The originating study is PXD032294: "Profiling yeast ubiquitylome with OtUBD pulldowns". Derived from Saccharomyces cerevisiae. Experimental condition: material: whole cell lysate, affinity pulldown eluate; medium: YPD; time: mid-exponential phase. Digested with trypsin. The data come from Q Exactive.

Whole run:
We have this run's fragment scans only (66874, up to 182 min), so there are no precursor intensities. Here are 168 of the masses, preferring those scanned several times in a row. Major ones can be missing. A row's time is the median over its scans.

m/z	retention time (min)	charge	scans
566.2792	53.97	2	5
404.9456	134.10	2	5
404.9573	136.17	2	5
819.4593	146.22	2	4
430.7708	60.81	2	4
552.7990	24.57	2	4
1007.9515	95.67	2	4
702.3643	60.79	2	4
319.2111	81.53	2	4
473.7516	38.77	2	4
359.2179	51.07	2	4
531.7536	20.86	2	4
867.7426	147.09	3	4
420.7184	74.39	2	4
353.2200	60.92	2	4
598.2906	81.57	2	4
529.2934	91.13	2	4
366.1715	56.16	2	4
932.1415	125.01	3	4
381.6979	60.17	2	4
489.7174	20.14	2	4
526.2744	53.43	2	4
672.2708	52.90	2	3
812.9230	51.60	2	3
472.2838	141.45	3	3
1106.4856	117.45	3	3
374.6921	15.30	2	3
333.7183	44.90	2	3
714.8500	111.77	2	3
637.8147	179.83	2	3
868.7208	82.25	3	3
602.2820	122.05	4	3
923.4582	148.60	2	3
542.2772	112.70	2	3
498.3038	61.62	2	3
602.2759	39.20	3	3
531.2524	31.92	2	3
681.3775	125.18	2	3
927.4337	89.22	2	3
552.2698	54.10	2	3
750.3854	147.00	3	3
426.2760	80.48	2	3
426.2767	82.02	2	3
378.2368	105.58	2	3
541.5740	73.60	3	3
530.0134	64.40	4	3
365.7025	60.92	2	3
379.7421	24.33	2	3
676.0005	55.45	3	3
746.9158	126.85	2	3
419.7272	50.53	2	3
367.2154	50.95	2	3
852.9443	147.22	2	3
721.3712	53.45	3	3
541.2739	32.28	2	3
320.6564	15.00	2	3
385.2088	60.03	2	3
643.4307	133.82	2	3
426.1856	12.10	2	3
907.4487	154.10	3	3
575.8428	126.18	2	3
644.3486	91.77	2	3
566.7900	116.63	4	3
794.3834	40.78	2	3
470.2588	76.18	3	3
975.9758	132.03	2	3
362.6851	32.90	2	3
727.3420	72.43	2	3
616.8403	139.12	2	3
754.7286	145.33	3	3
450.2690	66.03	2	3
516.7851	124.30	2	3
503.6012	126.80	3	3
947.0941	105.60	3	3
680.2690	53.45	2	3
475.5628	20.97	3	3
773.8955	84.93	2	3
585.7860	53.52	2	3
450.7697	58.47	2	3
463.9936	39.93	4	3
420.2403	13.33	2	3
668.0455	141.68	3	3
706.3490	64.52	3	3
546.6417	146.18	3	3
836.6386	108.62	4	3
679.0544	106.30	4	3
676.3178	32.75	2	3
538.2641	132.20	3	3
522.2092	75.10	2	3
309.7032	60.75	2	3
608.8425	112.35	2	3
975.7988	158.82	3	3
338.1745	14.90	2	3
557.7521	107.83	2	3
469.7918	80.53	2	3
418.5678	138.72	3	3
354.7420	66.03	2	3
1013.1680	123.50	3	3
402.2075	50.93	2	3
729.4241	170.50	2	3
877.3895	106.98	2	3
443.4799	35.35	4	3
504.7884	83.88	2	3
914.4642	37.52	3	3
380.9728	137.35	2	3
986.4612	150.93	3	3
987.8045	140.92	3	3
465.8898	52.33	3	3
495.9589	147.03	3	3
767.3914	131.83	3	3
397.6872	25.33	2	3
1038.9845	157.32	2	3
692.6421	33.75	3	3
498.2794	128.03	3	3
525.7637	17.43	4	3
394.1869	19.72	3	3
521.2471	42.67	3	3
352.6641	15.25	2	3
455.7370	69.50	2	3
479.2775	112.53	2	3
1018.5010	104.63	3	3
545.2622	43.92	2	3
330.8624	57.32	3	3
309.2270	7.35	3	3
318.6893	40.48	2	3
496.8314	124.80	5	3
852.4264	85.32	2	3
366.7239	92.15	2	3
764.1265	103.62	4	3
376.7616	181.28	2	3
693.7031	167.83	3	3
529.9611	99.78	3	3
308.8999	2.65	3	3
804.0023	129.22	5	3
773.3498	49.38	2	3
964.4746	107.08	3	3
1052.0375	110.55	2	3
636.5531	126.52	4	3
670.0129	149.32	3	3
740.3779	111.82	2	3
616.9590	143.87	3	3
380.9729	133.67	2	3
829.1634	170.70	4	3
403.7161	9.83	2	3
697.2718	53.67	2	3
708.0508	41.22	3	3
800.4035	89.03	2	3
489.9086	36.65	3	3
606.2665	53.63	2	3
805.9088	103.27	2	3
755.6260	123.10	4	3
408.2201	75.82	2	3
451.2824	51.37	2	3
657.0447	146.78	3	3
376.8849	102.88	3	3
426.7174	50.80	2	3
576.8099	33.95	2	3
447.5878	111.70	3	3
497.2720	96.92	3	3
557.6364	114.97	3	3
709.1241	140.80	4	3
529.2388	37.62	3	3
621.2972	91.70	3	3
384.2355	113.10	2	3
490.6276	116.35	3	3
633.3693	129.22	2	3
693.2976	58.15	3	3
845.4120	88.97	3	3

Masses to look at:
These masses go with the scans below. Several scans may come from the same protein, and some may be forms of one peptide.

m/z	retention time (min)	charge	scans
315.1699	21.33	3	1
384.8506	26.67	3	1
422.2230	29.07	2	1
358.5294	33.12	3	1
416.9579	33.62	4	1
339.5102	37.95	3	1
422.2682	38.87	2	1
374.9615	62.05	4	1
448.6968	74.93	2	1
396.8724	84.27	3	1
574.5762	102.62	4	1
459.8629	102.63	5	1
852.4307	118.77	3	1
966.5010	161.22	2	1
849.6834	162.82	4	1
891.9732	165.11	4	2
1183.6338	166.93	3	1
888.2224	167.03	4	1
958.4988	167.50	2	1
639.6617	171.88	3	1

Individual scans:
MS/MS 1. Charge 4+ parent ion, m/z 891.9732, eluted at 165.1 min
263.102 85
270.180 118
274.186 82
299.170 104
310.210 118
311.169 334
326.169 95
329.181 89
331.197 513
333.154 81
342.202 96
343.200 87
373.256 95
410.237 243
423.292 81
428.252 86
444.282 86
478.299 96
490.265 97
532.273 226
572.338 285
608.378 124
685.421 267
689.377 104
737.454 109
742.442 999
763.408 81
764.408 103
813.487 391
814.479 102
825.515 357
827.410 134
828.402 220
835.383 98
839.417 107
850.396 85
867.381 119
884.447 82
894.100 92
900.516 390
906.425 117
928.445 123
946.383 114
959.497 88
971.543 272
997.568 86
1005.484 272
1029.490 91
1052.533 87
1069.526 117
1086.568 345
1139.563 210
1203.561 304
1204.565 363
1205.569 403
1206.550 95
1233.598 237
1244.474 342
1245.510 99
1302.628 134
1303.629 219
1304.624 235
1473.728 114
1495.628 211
Best match: IQSVPLVIGQFLEPIDQNTGIVSSTTGM[Oxidation]SYVVR
How sure: 0.90
From: 26S proteasome regulatory subunit 6B homolog (RPT3, P33298)
Annotation: 274.186 -> y2 | 311.169 -> b3-H2O | 329.181 -> b3 | 373.256 -> y3 | 410.237 -> b4-H2O | 428.252 -> b4 | 737.454 -> b7 | 763.408 -> y7-CH4SO | 827.410 -> y7 | 928.445 -> y8 | 1029.490 -> y9 | 1052.533 -> y10-CH4SO | 1139.563 -> y11-CH4SO | 1203.561 -> y11 | 1204.565 -> y11 iso1 | 1205.569 -> y11 iso2 | 1302.628 -> y12

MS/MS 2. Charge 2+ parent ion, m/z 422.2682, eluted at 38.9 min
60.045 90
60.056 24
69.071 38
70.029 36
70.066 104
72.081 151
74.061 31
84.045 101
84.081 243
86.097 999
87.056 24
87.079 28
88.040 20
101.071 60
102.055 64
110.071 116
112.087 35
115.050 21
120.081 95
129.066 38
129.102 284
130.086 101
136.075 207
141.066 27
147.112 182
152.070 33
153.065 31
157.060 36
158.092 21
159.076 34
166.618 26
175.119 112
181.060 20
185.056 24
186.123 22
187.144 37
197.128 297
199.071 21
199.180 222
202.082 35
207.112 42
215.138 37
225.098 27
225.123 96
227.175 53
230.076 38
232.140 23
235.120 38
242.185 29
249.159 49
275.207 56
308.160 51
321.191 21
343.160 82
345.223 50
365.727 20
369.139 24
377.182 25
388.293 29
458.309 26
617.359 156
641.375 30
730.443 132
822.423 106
Best match: ILNDLKK
How sure: 0.95
From: Phenylalanine--tRNA ligase alpha subunit (FRS2, P15625) (or a close relative)
Annotation: 84.081 -> imm. K-NH3 | 86.097 -> imm. L/I | 87.056 -> imm. N | 88.040 -> imm. D | 129.102 -> y1-H2O | 130.086 -> y1-NH3 | 147.112 -> y1 | 199.180 -> a2 | 227.175 -> b2 | 275.207 -> y2 | 343.160 -> LND internal | 365.727 -> y6++ | 388.293 -> y3 | 617.359 -> y5 | 730.443 -> y6

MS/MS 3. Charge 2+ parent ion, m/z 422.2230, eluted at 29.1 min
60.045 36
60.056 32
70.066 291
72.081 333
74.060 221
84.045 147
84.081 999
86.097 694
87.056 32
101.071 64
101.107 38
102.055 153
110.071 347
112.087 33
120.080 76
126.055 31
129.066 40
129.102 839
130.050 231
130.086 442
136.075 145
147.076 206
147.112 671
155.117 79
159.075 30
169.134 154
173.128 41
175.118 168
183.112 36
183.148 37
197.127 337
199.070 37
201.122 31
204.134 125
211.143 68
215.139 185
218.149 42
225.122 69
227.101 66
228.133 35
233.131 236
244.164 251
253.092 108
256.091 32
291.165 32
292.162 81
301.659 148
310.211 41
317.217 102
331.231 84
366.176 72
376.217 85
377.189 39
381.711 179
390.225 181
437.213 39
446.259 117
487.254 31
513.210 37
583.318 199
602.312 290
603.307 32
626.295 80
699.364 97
Best match: M[Oxidation]LHDLAK
How sure: 0.99
From: Phenylalanine--tRNA ligase alpha subunit (FRS2, P15625)
Annotation: 84.081 -> imm. K-NH3 | 86.097 -> imm. L/I | 101.107 -> imm. K | 110.071 -> imm. H | 129.102 -> y1-H2O | 130.086 -> y1-NH3 | 147.112 -> y1 | 197.127 -> b2-CH4SO | 201.122 -> y2-NH3 | 218.149 -> y2 | 233.131 -> a2 | 292.162 -> y5++ | 331.231 -> y3 | 366.176 -> LHD internal | 390.225 -> parent-CH4SO++ | 437.213 -> HDLA internal | 446.259 -> y4 | 513.210 -> b4 | 583.318 -> y5 | 626.295 -> b5

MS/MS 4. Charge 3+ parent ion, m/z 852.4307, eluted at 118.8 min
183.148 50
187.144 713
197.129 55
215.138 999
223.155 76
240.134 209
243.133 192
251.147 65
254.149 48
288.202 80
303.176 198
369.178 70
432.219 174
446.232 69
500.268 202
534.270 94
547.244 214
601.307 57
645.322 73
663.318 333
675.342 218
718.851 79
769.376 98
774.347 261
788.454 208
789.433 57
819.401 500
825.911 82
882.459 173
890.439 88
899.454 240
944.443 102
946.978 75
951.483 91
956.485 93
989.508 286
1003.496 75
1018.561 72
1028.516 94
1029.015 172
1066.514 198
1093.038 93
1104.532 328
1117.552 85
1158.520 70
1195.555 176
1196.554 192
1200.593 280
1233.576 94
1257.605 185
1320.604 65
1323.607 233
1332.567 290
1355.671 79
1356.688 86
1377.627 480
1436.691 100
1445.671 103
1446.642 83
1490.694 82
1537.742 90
Best match: LEKEYELLTLQEDYIKDEQR
How sure: 0.99
From: 26S proteasome regulatory subunit 6B homolog (RPT3, P33298)
Annotation: 215.138 -> a2 | 243.133 -> b2 | 303.176 -> y2 | 432.219 -> y3 | 500.268 -> b4 | 547.244 -> y4 | 645.322 -> b5-H2O | 675.342 -> y5 | 718.851 -> y11++ | 769.376 -> y12++ | 825.911 -> y13++ | 882.459 -> y14++ | 946.978 -> y15++ | 951.483 -> y7 | 1028.516 -> y16++ | 1029.015 -> y16++ iso1 | 1066.514 -> y8 | 1093.038 -> y17++ | 1195.555 -> y9 | 1196.554 -> y9 iso1 | 1323.607 -> y10 | 1436.691 -> y11 | 1537.742 -> y12

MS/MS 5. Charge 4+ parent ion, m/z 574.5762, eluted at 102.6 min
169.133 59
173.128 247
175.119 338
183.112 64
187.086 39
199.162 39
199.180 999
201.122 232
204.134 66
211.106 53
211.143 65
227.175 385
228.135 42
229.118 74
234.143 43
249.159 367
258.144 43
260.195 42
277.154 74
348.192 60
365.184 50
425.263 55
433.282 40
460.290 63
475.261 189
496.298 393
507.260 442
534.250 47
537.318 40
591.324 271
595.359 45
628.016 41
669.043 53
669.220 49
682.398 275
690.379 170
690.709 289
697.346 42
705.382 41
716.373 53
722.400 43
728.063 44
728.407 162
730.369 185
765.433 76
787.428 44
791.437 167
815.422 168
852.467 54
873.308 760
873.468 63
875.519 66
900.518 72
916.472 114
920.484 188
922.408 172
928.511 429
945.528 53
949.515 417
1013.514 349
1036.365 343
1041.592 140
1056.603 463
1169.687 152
Best match: ILSTLDRELLKPSM[Oxidation]SVALHR
How sure: 0.99
From: 26S proteasome regulatory subunit 6B homolog (RPT3, P33298)
Annotation: 173.128 -> LS-CO internal | 175.119 -> y1 | 183.112 -> LS-H2O internal | 199.180 -> a2 | 201.122 -> LS internal | 227.175 -> b2 | 228.135 -> y6+++ | 229.118 -> LD internal | 258.144 -> SVA internal | 277.154 -> y7+++ | 425.263 -> y3 | 475.261 -> y9-CH4SO++ | 496.298 -> y4 | 507.260 -> y9++ | 595.359 -> y5 | 682.398 -> y6 | 690.379 -> y18+++ | 690.709 -> y18+++ iso1 | 728.063 -> y19+++ | 765.433 -> y7-CH4SO | 852.467 -> y8-CH4SO | 900.518 -> b16++ | 916.472 -> y8 | 928.511 -> b8 | 949.515 -> y9-CH4SO | 1013.514 -> y9 | 1041.592 -> b9

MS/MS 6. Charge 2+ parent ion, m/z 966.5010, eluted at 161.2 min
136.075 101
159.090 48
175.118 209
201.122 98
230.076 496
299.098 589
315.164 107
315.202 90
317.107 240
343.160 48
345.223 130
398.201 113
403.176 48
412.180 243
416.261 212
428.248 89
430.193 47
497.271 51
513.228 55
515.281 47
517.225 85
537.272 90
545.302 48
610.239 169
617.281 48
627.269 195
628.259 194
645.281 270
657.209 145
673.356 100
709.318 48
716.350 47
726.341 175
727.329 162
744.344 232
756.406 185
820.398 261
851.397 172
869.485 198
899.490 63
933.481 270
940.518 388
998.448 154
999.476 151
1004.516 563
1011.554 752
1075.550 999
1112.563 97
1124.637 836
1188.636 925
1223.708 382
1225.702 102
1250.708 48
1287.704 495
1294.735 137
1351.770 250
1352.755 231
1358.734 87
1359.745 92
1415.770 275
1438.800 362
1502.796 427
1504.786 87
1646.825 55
Best match: NDSLSGAVIAAIM[Oxidation]QEAGLR
How sure: 0.99
From: 26S proteasome regulatory subunit 6B homolog (RPT3, P33298)
Annotation: 175.118 -> y1 | 201.122 -> SL internal | 230.076 -> b2 | 299.098 -> b3-H2O | 315.164 -> SGAV internal | 317.107 -> b3 | 345.223 -> y3 | 412.180 -> b4-H2O | 416.261 -> y4 | 430.193 -> b4 | 517.225 -> b5 | 545.302 -> y5 | 627.269 -> b7-H2O | 628.259 -> b7-NH3 | 645.281 -> b7 | 673.356 -> y6 | 716.350 -> a8 | 726.341 -> b8-H2O | 727.329 -> b8-NH3 | 744.344 -> b8 | 820.398 -> y7 | 869.485 -> y8-CH4SO | 933.481 -> y8 | 940.518 -> y9-CH4SO | 1004.516 -> y9 | 1011.554 -> y10-CH4SO | 1075.550 -> y10 | 1124.637 -> y11-CH4SO | 1188.636 -> y11 | 1223.708 -> y12-CH4SO | 1287.704 -> y12 | 1294.735 -> y13-CH4SO | 1351.770 -> y14-CH4SO | 1358.734 -> y13 | 1359.745 -> y13 iso1 | 1415.770 -> y14 | 1438.800 -> y15-CH4SO | 1502.796 -> y15

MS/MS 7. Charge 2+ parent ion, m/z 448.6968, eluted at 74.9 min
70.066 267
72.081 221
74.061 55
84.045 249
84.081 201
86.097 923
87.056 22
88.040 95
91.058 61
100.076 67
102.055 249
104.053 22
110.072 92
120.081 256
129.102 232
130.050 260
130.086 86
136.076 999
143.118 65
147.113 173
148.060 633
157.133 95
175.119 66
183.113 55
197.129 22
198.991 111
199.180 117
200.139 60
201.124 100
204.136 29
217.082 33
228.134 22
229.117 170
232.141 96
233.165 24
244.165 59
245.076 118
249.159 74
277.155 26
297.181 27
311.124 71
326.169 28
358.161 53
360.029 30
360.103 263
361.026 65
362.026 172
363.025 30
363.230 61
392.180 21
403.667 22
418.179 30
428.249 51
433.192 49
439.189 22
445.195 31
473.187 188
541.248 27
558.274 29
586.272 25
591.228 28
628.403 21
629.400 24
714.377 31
Best match: LDEDLYE
How sure: 0.98
From: Phenylalanine--tRNA ligase alpha subunit (FRS2, P15625)
Annotation: 84.045 -> imm. E-H2O | 86.097 -> imm. L/I | 88.040 -> imm. D | 102.055 -> imm. E | 130.050 -> y1-H2O | 136.076 -> imm. Y | 148.060 -> y1 | 201.124 -> a2 | 217.082 -> DE-CO internal | 229.117 -> b2 | 245.076 -> DE internal | 249.159 -> LY-CO internal | 277.155 -> LY internal | 311.124 -> y2 | 358.161 -> b3 | 360.103 -> DED internal | 392.180 -> DLY internal | 445.195 -> a4 | 473.187 -> b4 | 558.274 -> a5 | 586.272 -> b5

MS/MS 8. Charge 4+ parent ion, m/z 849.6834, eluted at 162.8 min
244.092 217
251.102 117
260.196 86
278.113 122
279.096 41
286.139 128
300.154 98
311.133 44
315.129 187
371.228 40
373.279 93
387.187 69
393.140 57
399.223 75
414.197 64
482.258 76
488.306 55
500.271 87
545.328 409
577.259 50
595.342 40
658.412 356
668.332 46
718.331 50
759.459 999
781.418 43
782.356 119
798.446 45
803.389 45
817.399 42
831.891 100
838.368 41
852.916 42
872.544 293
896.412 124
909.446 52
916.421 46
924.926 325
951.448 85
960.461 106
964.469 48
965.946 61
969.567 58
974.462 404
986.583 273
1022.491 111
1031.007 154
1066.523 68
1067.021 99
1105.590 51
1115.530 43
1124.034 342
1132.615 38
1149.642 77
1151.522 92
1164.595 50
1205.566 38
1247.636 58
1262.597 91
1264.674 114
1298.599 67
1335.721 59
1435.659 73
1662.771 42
Best match: NEAVDATHLAEFHQVEGVLADYNITLGDLIK
How sure: 0.99
From: Phenylalanine--tRNA ligase alpha subunit (FRS2, P15625)
Annotation: 244.092 -> b2 | 251.102 -> DY-CO internal | 260.196 -> y2 | 278.113 -> YN internal | 279.096 -> DY internal | 286.139 -> AVD internal | 300.154 -> EAV internal | 315.129 -> b3 | 371.228 -> y7-H2O++ | 373.279 -> y3 | 387.187 -> VDAT internal | 393.140 -> DYN internal | 399.223 -> EGVL internal | 414.197 -> b4 | 488.306 -> y4 | 545.328 -> y5 | 658.412 -> y6 | 718.331 -> b13++ | 759.459 -> y7 | 782.356 -> b14++ | 831.891 -> b15++ | 838.368 -> b8 | 872.544 -> y8 | 896.412 -> b16++ | 916.421 -> b17-NH3++ | 924.926 -> b17++ | 951.448 -> b9 | 965.946 -> b18-NH3++ | 969.567 -> y9-NH3 | 974.462 -> b18++ | 986.583 -> y9 | 1022.491 -> b10 | 1031.007 -> b19++ | 1066.523 -> b20++ | 1067.021 -> b20++ iso1 | 1115.530 -> b21-NH3++ | 1124.034 -> b21++ | 1132.615 -> y10-NH3 | 1149.642 -> y10 | 1151.522 -> b11 | 1205.566 -> b22++ | 1247.636 -> y11-NH3 | 1262.597 -> b23++ | 1264.674 -> y11 | 1298.599 -> b12 | 1335.721 -> y12 | 1435.659 -> b13 | 1662.771 -> b15

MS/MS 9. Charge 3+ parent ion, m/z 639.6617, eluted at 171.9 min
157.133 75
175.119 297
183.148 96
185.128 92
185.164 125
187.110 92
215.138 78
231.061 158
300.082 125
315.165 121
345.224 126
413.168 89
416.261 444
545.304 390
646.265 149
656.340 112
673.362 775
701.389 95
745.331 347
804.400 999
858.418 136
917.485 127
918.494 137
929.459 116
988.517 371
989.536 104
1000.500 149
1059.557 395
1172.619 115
Against scan 6, the neutral mass is about 15.02 Da lighter. Recurring here: scan 6's y1, y3, y4, y5 and y6.
Best match: N[Deamidated]DSLSGAVIAAIMQEAGLR
How sure: 0.98
From: 26S proteasome regulatory subunit 6B homolog (RPT3, P33298)
Annotation: 157.133 -> IA-CO internal | 175.119 -> y1 | 185.128 -> IA internal | 231.061 -> b2 | 300.082 -> b3-H2O | 315.165 -> SGAV internal | 345.224 -> y3 | 413.168 -> b4-H2O | 416.261 -> y4 | 545.304 -> y5 | 646.265 -> b7 | 656.340 -> y6-NH3 | 673.362 -> y6 | 745.331 -> b8 | 804.400 -> y7 | 858.418 -> b9 | 917.485 -> y8 | 918.494 -> y8 iso1 | 929.459 -> b10 | 988.517 -> y9 | 1000.500 -> b11 | 1059.557 -> y10

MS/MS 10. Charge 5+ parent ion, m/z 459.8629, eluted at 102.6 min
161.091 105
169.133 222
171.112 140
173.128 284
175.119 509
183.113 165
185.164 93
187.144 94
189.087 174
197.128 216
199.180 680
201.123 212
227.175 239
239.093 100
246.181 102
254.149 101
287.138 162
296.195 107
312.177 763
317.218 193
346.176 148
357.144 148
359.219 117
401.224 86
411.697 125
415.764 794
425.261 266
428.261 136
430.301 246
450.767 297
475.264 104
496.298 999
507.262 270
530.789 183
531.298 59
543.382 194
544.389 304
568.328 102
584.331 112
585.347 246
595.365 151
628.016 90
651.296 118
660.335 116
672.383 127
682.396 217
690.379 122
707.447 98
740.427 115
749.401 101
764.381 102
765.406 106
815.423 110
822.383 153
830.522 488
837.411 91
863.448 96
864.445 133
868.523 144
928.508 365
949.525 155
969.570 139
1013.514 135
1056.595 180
Same neutral mass as scan 5, at another charge and at about the same time. The peaks in common include scan 5's y1, y3, y4, y5, y6, y9, y9++ and y18+++.
Best match: ILSTLDRELLKPSM[Oxidation]SVALHR
How sure: 0.90
From: 26S proteasome regulatory subunit 6B homolog (RPT3, P33298)
Annotation: 175.119 -> y1 | 199.180 -> a2 | 227.175 -> b2 | 296.195 -> b3-H2O | 312.177 -> y2 | 425.261 -> y3 | 428.261 -> b11+++ | 475.264 -> y9-CH4SO++ | 496.298 -> y4 | 507.262 -> y9++ | 595.365 -> y5 | 682.396 -> y6 | 690.379 -> y18+++ | 928.508 -> b8 | 949.525 -> y9-CH4SO | 1013.514 -> y9

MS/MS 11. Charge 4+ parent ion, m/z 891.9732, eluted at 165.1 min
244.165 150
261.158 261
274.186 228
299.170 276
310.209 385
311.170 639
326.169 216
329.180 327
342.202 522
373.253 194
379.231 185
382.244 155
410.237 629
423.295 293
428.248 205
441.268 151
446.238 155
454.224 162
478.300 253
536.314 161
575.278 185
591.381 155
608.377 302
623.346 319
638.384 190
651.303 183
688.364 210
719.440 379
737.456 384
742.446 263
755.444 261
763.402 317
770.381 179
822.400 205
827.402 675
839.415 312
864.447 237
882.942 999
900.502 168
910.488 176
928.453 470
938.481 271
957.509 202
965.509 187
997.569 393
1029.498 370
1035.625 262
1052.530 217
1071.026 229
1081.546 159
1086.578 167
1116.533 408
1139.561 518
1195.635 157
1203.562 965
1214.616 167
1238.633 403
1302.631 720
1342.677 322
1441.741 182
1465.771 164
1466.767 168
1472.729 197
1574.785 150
Same precursor as scan 1 and at about the same time. Shared peaks include that scan's b7, y2, y3, y7, y8, y9, y11 and y12.
Best match: IQSVPLVIGQFLEPIDQNTGIVSSTTGM[Oxidation]SYVVR
How sure: 0.99
From: 26S proteasome regulatory subunit 6B homolog (RPT3, P33298)
Annotation: 261.158 -> FL internal | 274.186 -> y2 | 299.170 -> IGQ internal | 310.209 -> VPL internal | 311.170 -> b3-H2O | 326.169 -> PID internal | 329.180 -> b3 | 373.253 -> y3 | 410.237 -> b4-H2O | 423.295 -> PLVI internal | 428.248 -> b4 | 446.238 -> IGQF internal | 454.224 -> PIDQ internal | 536.314 -> y4 | 608.377 -> PLVIGQ internal | 623.346 -> y5 | 638.384 -> b6 | 719.440 -> b7-H2O | 737.456 -> b7 | 763.402 -> y7-CH4SO | 770.381 -> y6 | 827.402 -> y7 | 864.447 -> y8-CH4SO | 928.453 -> y8 | 1029.498 -> y9 | 1035.625 -> b10 | 1052.530 -> y10-CH4SO | 1071.026 -> y20++ | 1116.533 -> y10 | 1139.561 -> y11-CH4SO | 1203.562 -> y11 | 1238.633 -> y12-CH4SO | 1302.631 -> y12 | 1472.729 -> y14

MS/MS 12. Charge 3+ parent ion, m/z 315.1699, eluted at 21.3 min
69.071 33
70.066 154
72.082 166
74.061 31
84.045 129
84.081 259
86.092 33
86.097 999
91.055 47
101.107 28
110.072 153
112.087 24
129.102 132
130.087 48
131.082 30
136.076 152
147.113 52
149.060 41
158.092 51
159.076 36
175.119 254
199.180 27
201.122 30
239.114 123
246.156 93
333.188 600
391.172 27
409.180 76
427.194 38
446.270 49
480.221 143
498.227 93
Best match: THSTAISAR
How sure: 0.99
From: Phenylalanine--tRNA ligase alpha subunit (FRS2, P15625)
Annotation: 74.061 -> a1 | 86.097 -> imm. L/I | 110.072 -> imm. H | 112.087 -> imm. R-NH3 | 131.082 -> SA-CO internal | 158.092 -> y1-NH3 | 159.076 -> SA internal | 175.119 -> y1 | 201.122 -> IS internal | 239.114 -> b2 | 246.156 -> y2 | 333.188 -> y3 | 409.180 -> b4-H2O | 427.194 -> b4 | 446.270 -> y4 | 480.221 -> b5-H2O | 498.227 -> b5

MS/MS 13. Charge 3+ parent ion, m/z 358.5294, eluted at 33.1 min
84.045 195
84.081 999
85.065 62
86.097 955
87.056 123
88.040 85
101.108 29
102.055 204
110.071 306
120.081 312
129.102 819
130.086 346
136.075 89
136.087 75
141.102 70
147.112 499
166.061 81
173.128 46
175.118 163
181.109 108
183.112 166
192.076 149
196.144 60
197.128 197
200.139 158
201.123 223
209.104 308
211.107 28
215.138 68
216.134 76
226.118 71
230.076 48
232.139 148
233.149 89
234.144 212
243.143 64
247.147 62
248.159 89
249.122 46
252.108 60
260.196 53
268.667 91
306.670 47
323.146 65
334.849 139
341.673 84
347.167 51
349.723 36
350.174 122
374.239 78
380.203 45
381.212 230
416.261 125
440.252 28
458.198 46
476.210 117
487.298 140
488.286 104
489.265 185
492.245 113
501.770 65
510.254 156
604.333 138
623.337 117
Best match: AHNKLEFSK
How sure: 0.99
From: Phenylalanine--tRNA ligase alpha subunit (FRS2, P15625)
Annotation: 84.045 -> imm. E-H2O | 84.081 -> imm. K-NH3 | 86.097 -> imm. L/I | 87.056 -> imm. N | 101.108 -> imm. K | 102.055 -> imm. E | 110.071 -> imm. H | 120.081 -> imm. F | 129.102 -> y1-H2O | 130.086 -> y1-NH3 | 147.112 -> y1 | 181.109 -> a2 | 209.104 -> b2 | 216.134 -> y2-H2O | 234.144 -> y2 | 323.146 -> b3 | 334.849 -> y8+++ | 380.203 -> HNK internal | 381.212 -> y3 | 492.245 -> y4-H2O | 501.770 -> y8++ | 510.254 -> y4 | 623.337 -> y5

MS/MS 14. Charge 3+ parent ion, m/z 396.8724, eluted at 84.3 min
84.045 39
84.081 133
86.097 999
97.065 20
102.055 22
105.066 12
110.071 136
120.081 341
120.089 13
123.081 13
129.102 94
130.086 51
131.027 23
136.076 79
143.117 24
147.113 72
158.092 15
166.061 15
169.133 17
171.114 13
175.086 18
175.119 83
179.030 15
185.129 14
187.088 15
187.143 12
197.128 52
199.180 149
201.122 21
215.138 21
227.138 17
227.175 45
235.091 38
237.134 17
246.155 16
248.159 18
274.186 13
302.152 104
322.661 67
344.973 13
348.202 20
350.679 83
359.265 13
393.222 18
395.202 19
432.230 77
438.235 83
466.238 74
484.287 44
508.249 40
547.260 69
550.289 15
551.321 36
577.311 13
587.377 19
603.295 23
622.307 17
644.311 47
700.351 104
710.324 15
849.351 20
Best match: IIIC[Methylthio]PHAGYR
How sure: 0.99
From: MEMO1 family protein MHO1 (MHO1, P47085)
Annotation: 86.097 -> imm. L/I | 110.071 -> imm. H | 136.076 -> imm. Y | 158.092 -> y1-NH3 | 175.119 -> y1 | 199.180 -> a2 | 227.175 -> b2 | 302.152 -> y5++ | 350.679 -> y6++ | 395.202 -> y3 | 466.238 -> y4 | 603.295 -> y5 | 700.351 -> y6 | 849.351 -> y7

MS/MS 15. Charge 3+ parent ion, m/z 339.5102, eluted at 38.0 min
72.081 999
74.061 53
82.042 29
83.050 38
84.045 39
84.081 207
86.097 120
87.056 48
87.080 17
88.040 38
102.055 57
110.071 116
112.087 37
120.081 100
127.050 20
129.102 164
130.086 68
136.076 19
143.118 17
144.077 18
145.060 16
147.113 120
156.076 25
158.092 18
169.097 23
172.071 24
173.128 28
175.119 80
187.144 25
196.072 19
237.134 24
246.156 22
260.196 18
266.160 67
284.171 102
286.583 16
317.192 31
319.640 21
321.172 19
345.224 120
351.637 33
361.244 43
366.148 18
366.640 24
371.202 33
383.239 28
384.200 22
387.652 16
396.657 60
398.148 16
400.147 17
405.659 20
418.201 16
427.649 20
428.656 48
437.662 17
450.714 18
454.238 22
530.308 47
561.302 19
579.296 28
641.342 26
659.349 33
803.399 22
Best match: VNGSEFVHK
How sure: 0.99
From: 26S proteasome regulatory subunit 6B homolog (RPT3, P33298)
Annotation: 72.081 -> imm. V | 74.061 -> y1++ | 84.045 -> imm. E-H2O | 84.081 -> imm. K-NH3 | 87.056 -> imm. N | 102.055 -> imm. E | 110.071 -> imm. H | 120.081 -> imm. F | 127.050 -> GS-H2O internal | 129.102 -> y1-H2O | 130.086 -> y1-NH3 | 144.077 -> NG-CO internal | 145.060 -> GS internal | 147.113 -> y1 | 172.071 -> NG internal | 237.134 -> VH internal | 266.160 -> y2-H2O | 284.171 -> y2 | 321.172 -> y5-H2O++ | 383.239 -> y3 | 384.200 -> FVH internal | 450.714 -> y8-NH3++ | 530.308 -> y4 | 641.342 -> y5-H2O | 659.349 -> y5 | 803.399 -> y7

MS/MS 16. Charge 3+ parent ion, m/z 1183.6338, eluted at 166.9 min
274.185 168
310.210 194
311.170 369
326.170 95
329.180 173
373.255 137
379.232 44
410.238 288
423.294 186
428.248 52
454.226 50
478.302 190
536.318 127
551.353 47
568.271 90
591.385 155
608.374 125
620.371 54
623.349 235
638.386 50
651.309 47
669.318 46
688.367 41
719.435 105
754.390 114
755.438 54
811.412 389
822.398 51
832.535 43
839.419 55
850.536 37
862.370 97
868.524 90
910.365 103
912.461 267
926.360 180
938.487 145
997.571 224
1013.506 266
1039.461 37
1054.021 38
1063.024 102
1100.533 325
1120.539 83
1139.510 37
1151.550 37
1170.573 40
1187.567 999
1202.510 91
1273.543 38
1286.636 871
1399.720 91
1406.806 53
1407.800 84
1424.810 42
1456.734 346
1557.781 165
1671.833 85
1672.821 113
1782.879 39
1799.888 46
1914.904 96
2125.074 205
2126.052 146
Relative to scan 1, the neutral mass is about 15.98 Da lighter. Recurring here: scan 1's b3, b4, y2 and y3. Moved by the same mass: scan 1's y7 to 811.412, y8 to 912.461, y9 to 1013.506, y11 to 1187.567, y12 to 1286.636.
Best match: IQSVPLVIGQFLEPIDQNTGIVSSTTGMSYVVR
How sure: 0.90
From: 26S proteasome regulatory subunit 6B homolog (RPT3, P33298)
Annotation: 274.185 -> y2 | 310.210 -> VPL internal | 311.170 -> b3-H2O | 326.170 -> PID internal | 329.180 -> b3 | 373.255 -> y3 | 410.238 -> b4-H2O | 423.294 -> PLVI internal | 428.248 -> b4 | 454.226 -> PIDQ internal | 536.318 -> y4 | 568.271 -> PIDQN internal | 608.374 -> PLVIGQ internal | 620.371 -> b6-H2O | 623.349 -> y5 | 638.386 -> b6 | 669.318 -> PIDQNT internal | 719.435 -> b7-H2O | 754.390 -> y6 | 811.412 -> y7 | 832.535 -> b8-H2O | 850.536 -> b8 | 912.461 -> y8 | 1013.506 -> y9 | 1054.021 -> y20-H2O++ | 1063.024 -> y20++ | 1100.533 -> y10 | 1187.567 -> y11 | 1286.636 -> y12 | 1399.720 -> y13 | 1406.806 -> b13-H2O | 1407.800 -> b13-H2O iso1 | 1424.810 -> b13 | 1456.734 -> y14 | 1557.781 -> y15 | 1671.833 -> y16 | 1782.879 -> y17-NH3 | 1799.888 -> y17 | 1914.904 -> y18 | 2125.074 -> y20

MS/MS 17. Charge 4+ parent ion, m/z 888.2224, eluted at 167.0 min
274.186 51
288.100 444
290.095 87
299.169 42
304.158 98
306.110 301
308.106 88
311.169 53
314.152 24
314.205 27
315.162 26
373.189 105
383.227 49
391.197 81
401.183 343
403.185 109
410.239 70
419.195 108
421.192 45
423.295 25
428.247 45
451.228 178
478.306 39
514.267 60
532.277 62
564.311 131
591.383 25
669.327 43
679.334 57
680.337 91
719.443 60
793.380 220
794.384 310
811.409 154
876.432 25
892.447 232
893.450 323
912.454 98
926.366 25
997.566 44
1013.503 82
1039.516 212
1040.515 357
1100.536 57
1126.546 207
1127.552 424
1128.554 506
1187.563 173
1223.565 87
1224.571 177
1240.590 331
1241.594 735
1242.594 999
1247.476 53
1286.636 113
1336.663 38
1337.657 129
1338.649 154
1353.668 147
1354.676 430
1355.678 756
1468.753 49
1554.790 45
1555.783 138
Best match: IQSVPLVIGQFLEPIDQNTGIVSSTTGMSYVVR isolated at M+1
How sure: 0.85
Alternatives: anything else 0.15
From: 26S proteasome regulatory subunit 6B homolog (RPT3, P33298)
Annotation: 274.186 -> y2 | 311.169 -> b3-H2O | 410.239 -> b4-H2O | 428.247 -> b4 | 719.443 -> b7-H2O | 794.384 -> y7-NH3 | 811.409 -> y7 | 912.454 -> y8 | 1013.503 -> y9 | 1100.536 -> y10 | 1127.552 -> y21++ | 1187.563 -> y11 | 1286.636 -> y12

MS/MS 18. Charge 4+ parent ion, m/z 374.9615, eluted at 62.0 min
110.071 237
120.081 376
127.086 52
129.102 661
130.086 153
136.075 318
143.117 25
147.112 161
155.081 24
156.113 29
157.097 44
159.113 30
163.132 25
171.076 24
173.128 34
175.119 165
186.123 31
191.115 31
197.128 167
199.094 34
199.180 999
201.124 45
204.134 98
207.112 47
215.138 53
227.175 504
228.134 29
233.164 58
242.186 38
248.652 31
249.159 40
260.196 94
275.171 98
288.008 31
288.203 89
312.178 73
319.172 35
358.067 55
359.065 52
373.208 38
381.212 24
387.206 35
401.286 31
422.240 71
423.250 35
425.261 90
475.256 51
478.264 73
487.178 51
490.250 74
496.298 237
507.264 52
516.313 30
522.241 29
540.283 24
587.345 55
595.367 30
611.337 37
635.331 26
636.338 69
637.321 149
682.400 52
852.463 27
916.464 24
Compared with scan 5, this peptide measures about 798.46 Da lighter. The peaks in common include that scan's y1, y3, y4, y5, y6, y8 and y9++.
Best match: ELLKPSM[Oxidation]SVALHR
How sure: 0.99
From: 26S proteasome regulatory subunit 6B homolog (RPT3, P33298)
Annotation: 110.071 -> imm. H | 175.119 -> y1 | 215.138 -> a2 | 248.652 -> y4++ | 312.178 -> y2 | 381.212 -> y10+++ | 425.261 -> y3 | 496.298 -> y4 | 507.264 -> y9++ | 595.367 -> y5 | 682.400 -> y6 | 852.463 -> y8-CH4SO | 916.464 -> y8

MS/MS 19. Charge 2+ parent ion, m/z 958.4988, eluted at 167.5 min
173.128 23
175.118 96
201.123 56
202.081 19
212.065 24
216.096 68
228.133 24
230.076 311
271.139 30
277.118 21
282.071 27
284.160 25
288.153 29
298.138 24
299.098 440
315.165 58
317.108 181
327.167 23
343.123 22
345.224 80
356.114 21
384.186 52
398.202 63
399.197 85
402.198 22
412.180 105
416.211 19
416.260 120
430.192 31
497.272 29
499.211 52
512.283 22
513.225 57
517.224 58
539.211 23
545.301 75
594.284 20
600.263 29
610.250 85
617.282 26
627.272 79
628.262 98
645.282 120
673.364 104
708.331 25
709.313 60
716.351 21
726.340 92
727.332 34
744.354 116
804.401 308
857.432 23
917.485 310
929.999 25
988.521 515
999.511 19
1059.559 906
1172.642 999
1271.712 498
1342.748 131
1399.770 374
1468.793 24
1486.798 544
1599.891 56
Relative to scan 9, the neutral mass is about 0.98 Da lighter. Shared peaks include scan 9's y3, y4, y5, y6, y7, y8, y9 and y10. Moved by the same mass: scan 9's b2 to 230.076, b7 to 645.282, b8 to 744.354, b9 to 857.432, b11 to 999.511.
Best match: NDSLSGAVIAAIMQEAGLR
How sure: 0.99
From: 26S proteasome regulatory subunit 6B homolog (RPT3, P33298)
Annotation: 173.128 -> SL-CO internal | 175.118 -> y1 | 201.123 -> SL internal | 202.081 -> a2 | 212.065 -> b2-H2O | 216.096 -> SGA internal | 228.133 -> GAV internal | 230.076 -> b2 | 288.153 -> SLS internal | 299.098 -> b3-H2O | 315.165 -> SGAV internal | 317.108 -> b3 | 345.224 -> y3 | 402.198 -> a4 | 412.180 -> b4-H2O | 416.260 -> y4 | 430.192 -> b4 | 499.211 -> b5-H2O | 517.224 -> b5 | 545.301 -> y5 | 627.272 -> b7-H2O | 645.282 -> b7 | 673.364 -> y6 | 716.351 -> a8 | 726.340 -> b8-H2O | 744.354 -> b8 | 804.401 -> y7 | 857.432 -> b9 | 917.485 -> y8 | 988.521 -> y9 | 999.511 -> b11 | 1059.559 -> y10 | 1172.642 -> y11 | 1271.712 -> y12 | 1342.748 -> y13 | 1399.770 -> y14 | 1468.793 -> y15-H2O | 1486.798 -> y15 | 1599.891 -> y16

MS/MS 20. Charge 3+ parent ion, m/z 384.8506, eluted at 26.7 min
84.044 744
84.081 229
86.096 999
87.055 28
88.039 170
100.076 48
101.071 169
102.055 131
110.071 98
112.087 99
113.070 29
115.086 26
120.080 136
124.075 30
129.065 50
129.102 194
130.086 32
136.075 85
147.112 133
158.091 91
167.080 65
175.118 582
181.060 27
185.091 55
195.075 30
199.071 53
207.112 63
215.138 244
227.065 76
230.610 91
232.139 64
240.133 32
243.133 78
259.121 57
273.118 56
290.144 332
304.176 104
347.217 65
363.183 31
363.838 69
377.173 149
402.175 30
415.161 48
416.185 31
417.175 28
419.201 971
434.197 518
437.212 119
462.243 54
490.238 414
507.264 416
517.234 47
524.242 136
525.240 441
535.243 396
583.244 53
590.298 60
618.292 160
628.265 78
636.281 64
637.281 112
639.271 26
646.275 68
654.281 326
Best match: RFDAQTGSDR
How sure: 0.99
From: 26S proteasome regulatory subunit 6B homolog (RPT3, P33298)
Annotation: 84.044 -> imm. Q-NH3 | 88.039 -> imm. D | 101.071 -> imm. Q | 112.087 -> imm. R-NH3 | 120.080 -> imm. F | 158.091 -> y1-NH3 | 175.118 -> y1 | 259.121 -> y5-H2O++ | 273.118 -> y2-NH3 | 290.144 -> y2 | 304.176 -> b2 | 377.173 -> y3 | 402.175 -> b3-NH3 | 416.185 -> y4-H2O | 417.175 -> y4-NH3 | 419.201 -> b3 | 434.197 -> y4 | 462.243 -> a4 | 490.238 -> b4 | 517.234 -> y5-H2O | 535.243 -> y5 | 590.298 -> a5 | 618.292 -> b5 | 646.275 -> y6-NH3

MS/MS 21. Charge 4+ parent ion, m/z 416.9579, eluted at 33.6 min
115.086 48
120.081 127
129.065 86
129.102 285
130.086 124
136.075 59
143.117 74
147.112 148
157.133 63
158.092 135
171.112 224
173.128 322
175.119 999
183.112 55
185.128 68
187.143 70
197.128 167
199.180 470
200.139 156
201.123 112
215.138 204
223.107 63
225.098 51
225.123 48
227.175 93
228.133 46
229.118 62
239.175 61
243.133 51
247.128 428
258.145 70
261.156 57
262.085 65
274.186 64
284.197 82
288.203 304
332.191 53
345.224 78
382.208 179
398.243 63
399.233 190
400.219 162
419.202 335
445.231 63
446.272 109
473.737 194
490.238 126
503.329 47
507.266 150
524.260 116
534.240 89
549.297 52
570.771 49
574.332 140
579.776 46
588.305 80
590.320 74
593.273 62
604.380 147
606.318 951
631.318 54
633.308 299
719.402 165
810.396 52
Relative to scan 20, the neutral mass is about 512.27 Da heavier. Recurring here: scan 20's b3, b4 and y1.
Best match: RFDAQTGSDREVQR
How sure: 0.90
From: 26S proteasome regulatory subunit 6B homolog (RPT3, P33298)
Annotation: 120.081 -> imm. F | 158.092 -> y1-NH3 | 175.119 -> y1 | 419.202 -> b3 | 445.231 -> y7++ | 473.737 -> y8++ | 490.238 -> b4 | 524.260 -> y9++ | 579.776 -> y10-NH3++

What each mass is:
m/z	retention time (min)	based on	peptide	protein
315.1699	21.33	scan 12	THSTAISAR	FRS2
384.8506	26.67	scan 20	RFDAQTGSDR	RPT3
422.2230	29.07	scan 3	M[Oxidation]LHDLAK	FRS2
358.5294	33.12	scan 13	AHNKLEFSK	FRS2
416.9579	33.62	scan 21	RFDAQTGSDREVQR	RPT3
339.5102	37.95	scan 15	VNGSEFVHK	RPT3
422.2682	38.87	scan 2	ILNDLKK	FRS2 (or a close relative)
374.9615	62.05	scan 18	ELLKPSM[Oxidation]SVALHR	RPT3
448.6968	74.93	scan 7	LDEDLYE	FRS2
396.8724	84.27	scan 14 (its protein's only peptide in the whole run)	IIIC[Methylthio]PHAGYR	MHO1 (rests on one peptide)
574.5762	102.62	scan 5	ILSTLDRELLKPSM[Oxidation]SVALHR	RPT3
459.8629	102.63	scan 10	ILSTLDRELLKPSM[Oxidation]SVALHR	RPT3
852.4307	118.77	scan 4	LEKEYELLTLQEDYIKDEQR	RPT3
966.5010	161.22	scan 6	NDSLSGAVIAAIM[Oxidation]QEAGLR	RPT3
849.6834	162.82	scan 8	NEAVDATHLAEFHQVEGVLADYNITLGDLIK	FRS2
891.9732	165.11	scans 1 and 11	IQSVPLVIGQFLEPIDQNTGIVSSTTGM[Oxidation]SYVVR	RPT3
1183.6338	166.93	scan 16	IQSVPLVIGQFLEPIDQNTGIVSSTTGMSYVVR	RPT3
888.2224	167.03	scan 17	IQSVPLVIGQFLEPIDQNTGIVSSTTGMSYVVR isolated at M+1	RPT3
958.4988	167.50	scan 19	NDSLSGAVIAAIMQEAGLR	RPT3
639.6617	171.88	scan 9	N[Deamidated]DSLSGAVIAAIMQEAGLR	RPT3

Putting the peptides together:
- Scans 1, 4, 5, 6, 9, 10, 11, 15, 16, 17, 18, 19, 20 and 21: 8 peptides of 26S proteasome regulatory subunit 6B homolog (RPT3, P33298). These scans cover residues 54-73, 89-141, 237-245, 281-294 and 375-393 of its 428 residues.
- Scans 2, 3, 7, 8, 12 and 13: 6 peptides of Phenylalanine--tRNA ligase alpha subunit (FRS2, P15625). These scans cover residues 42-50, 158-164, 330-345, 361-391 and 497-503 of its 503 residues. 1 of the peptides could also come from a close relative.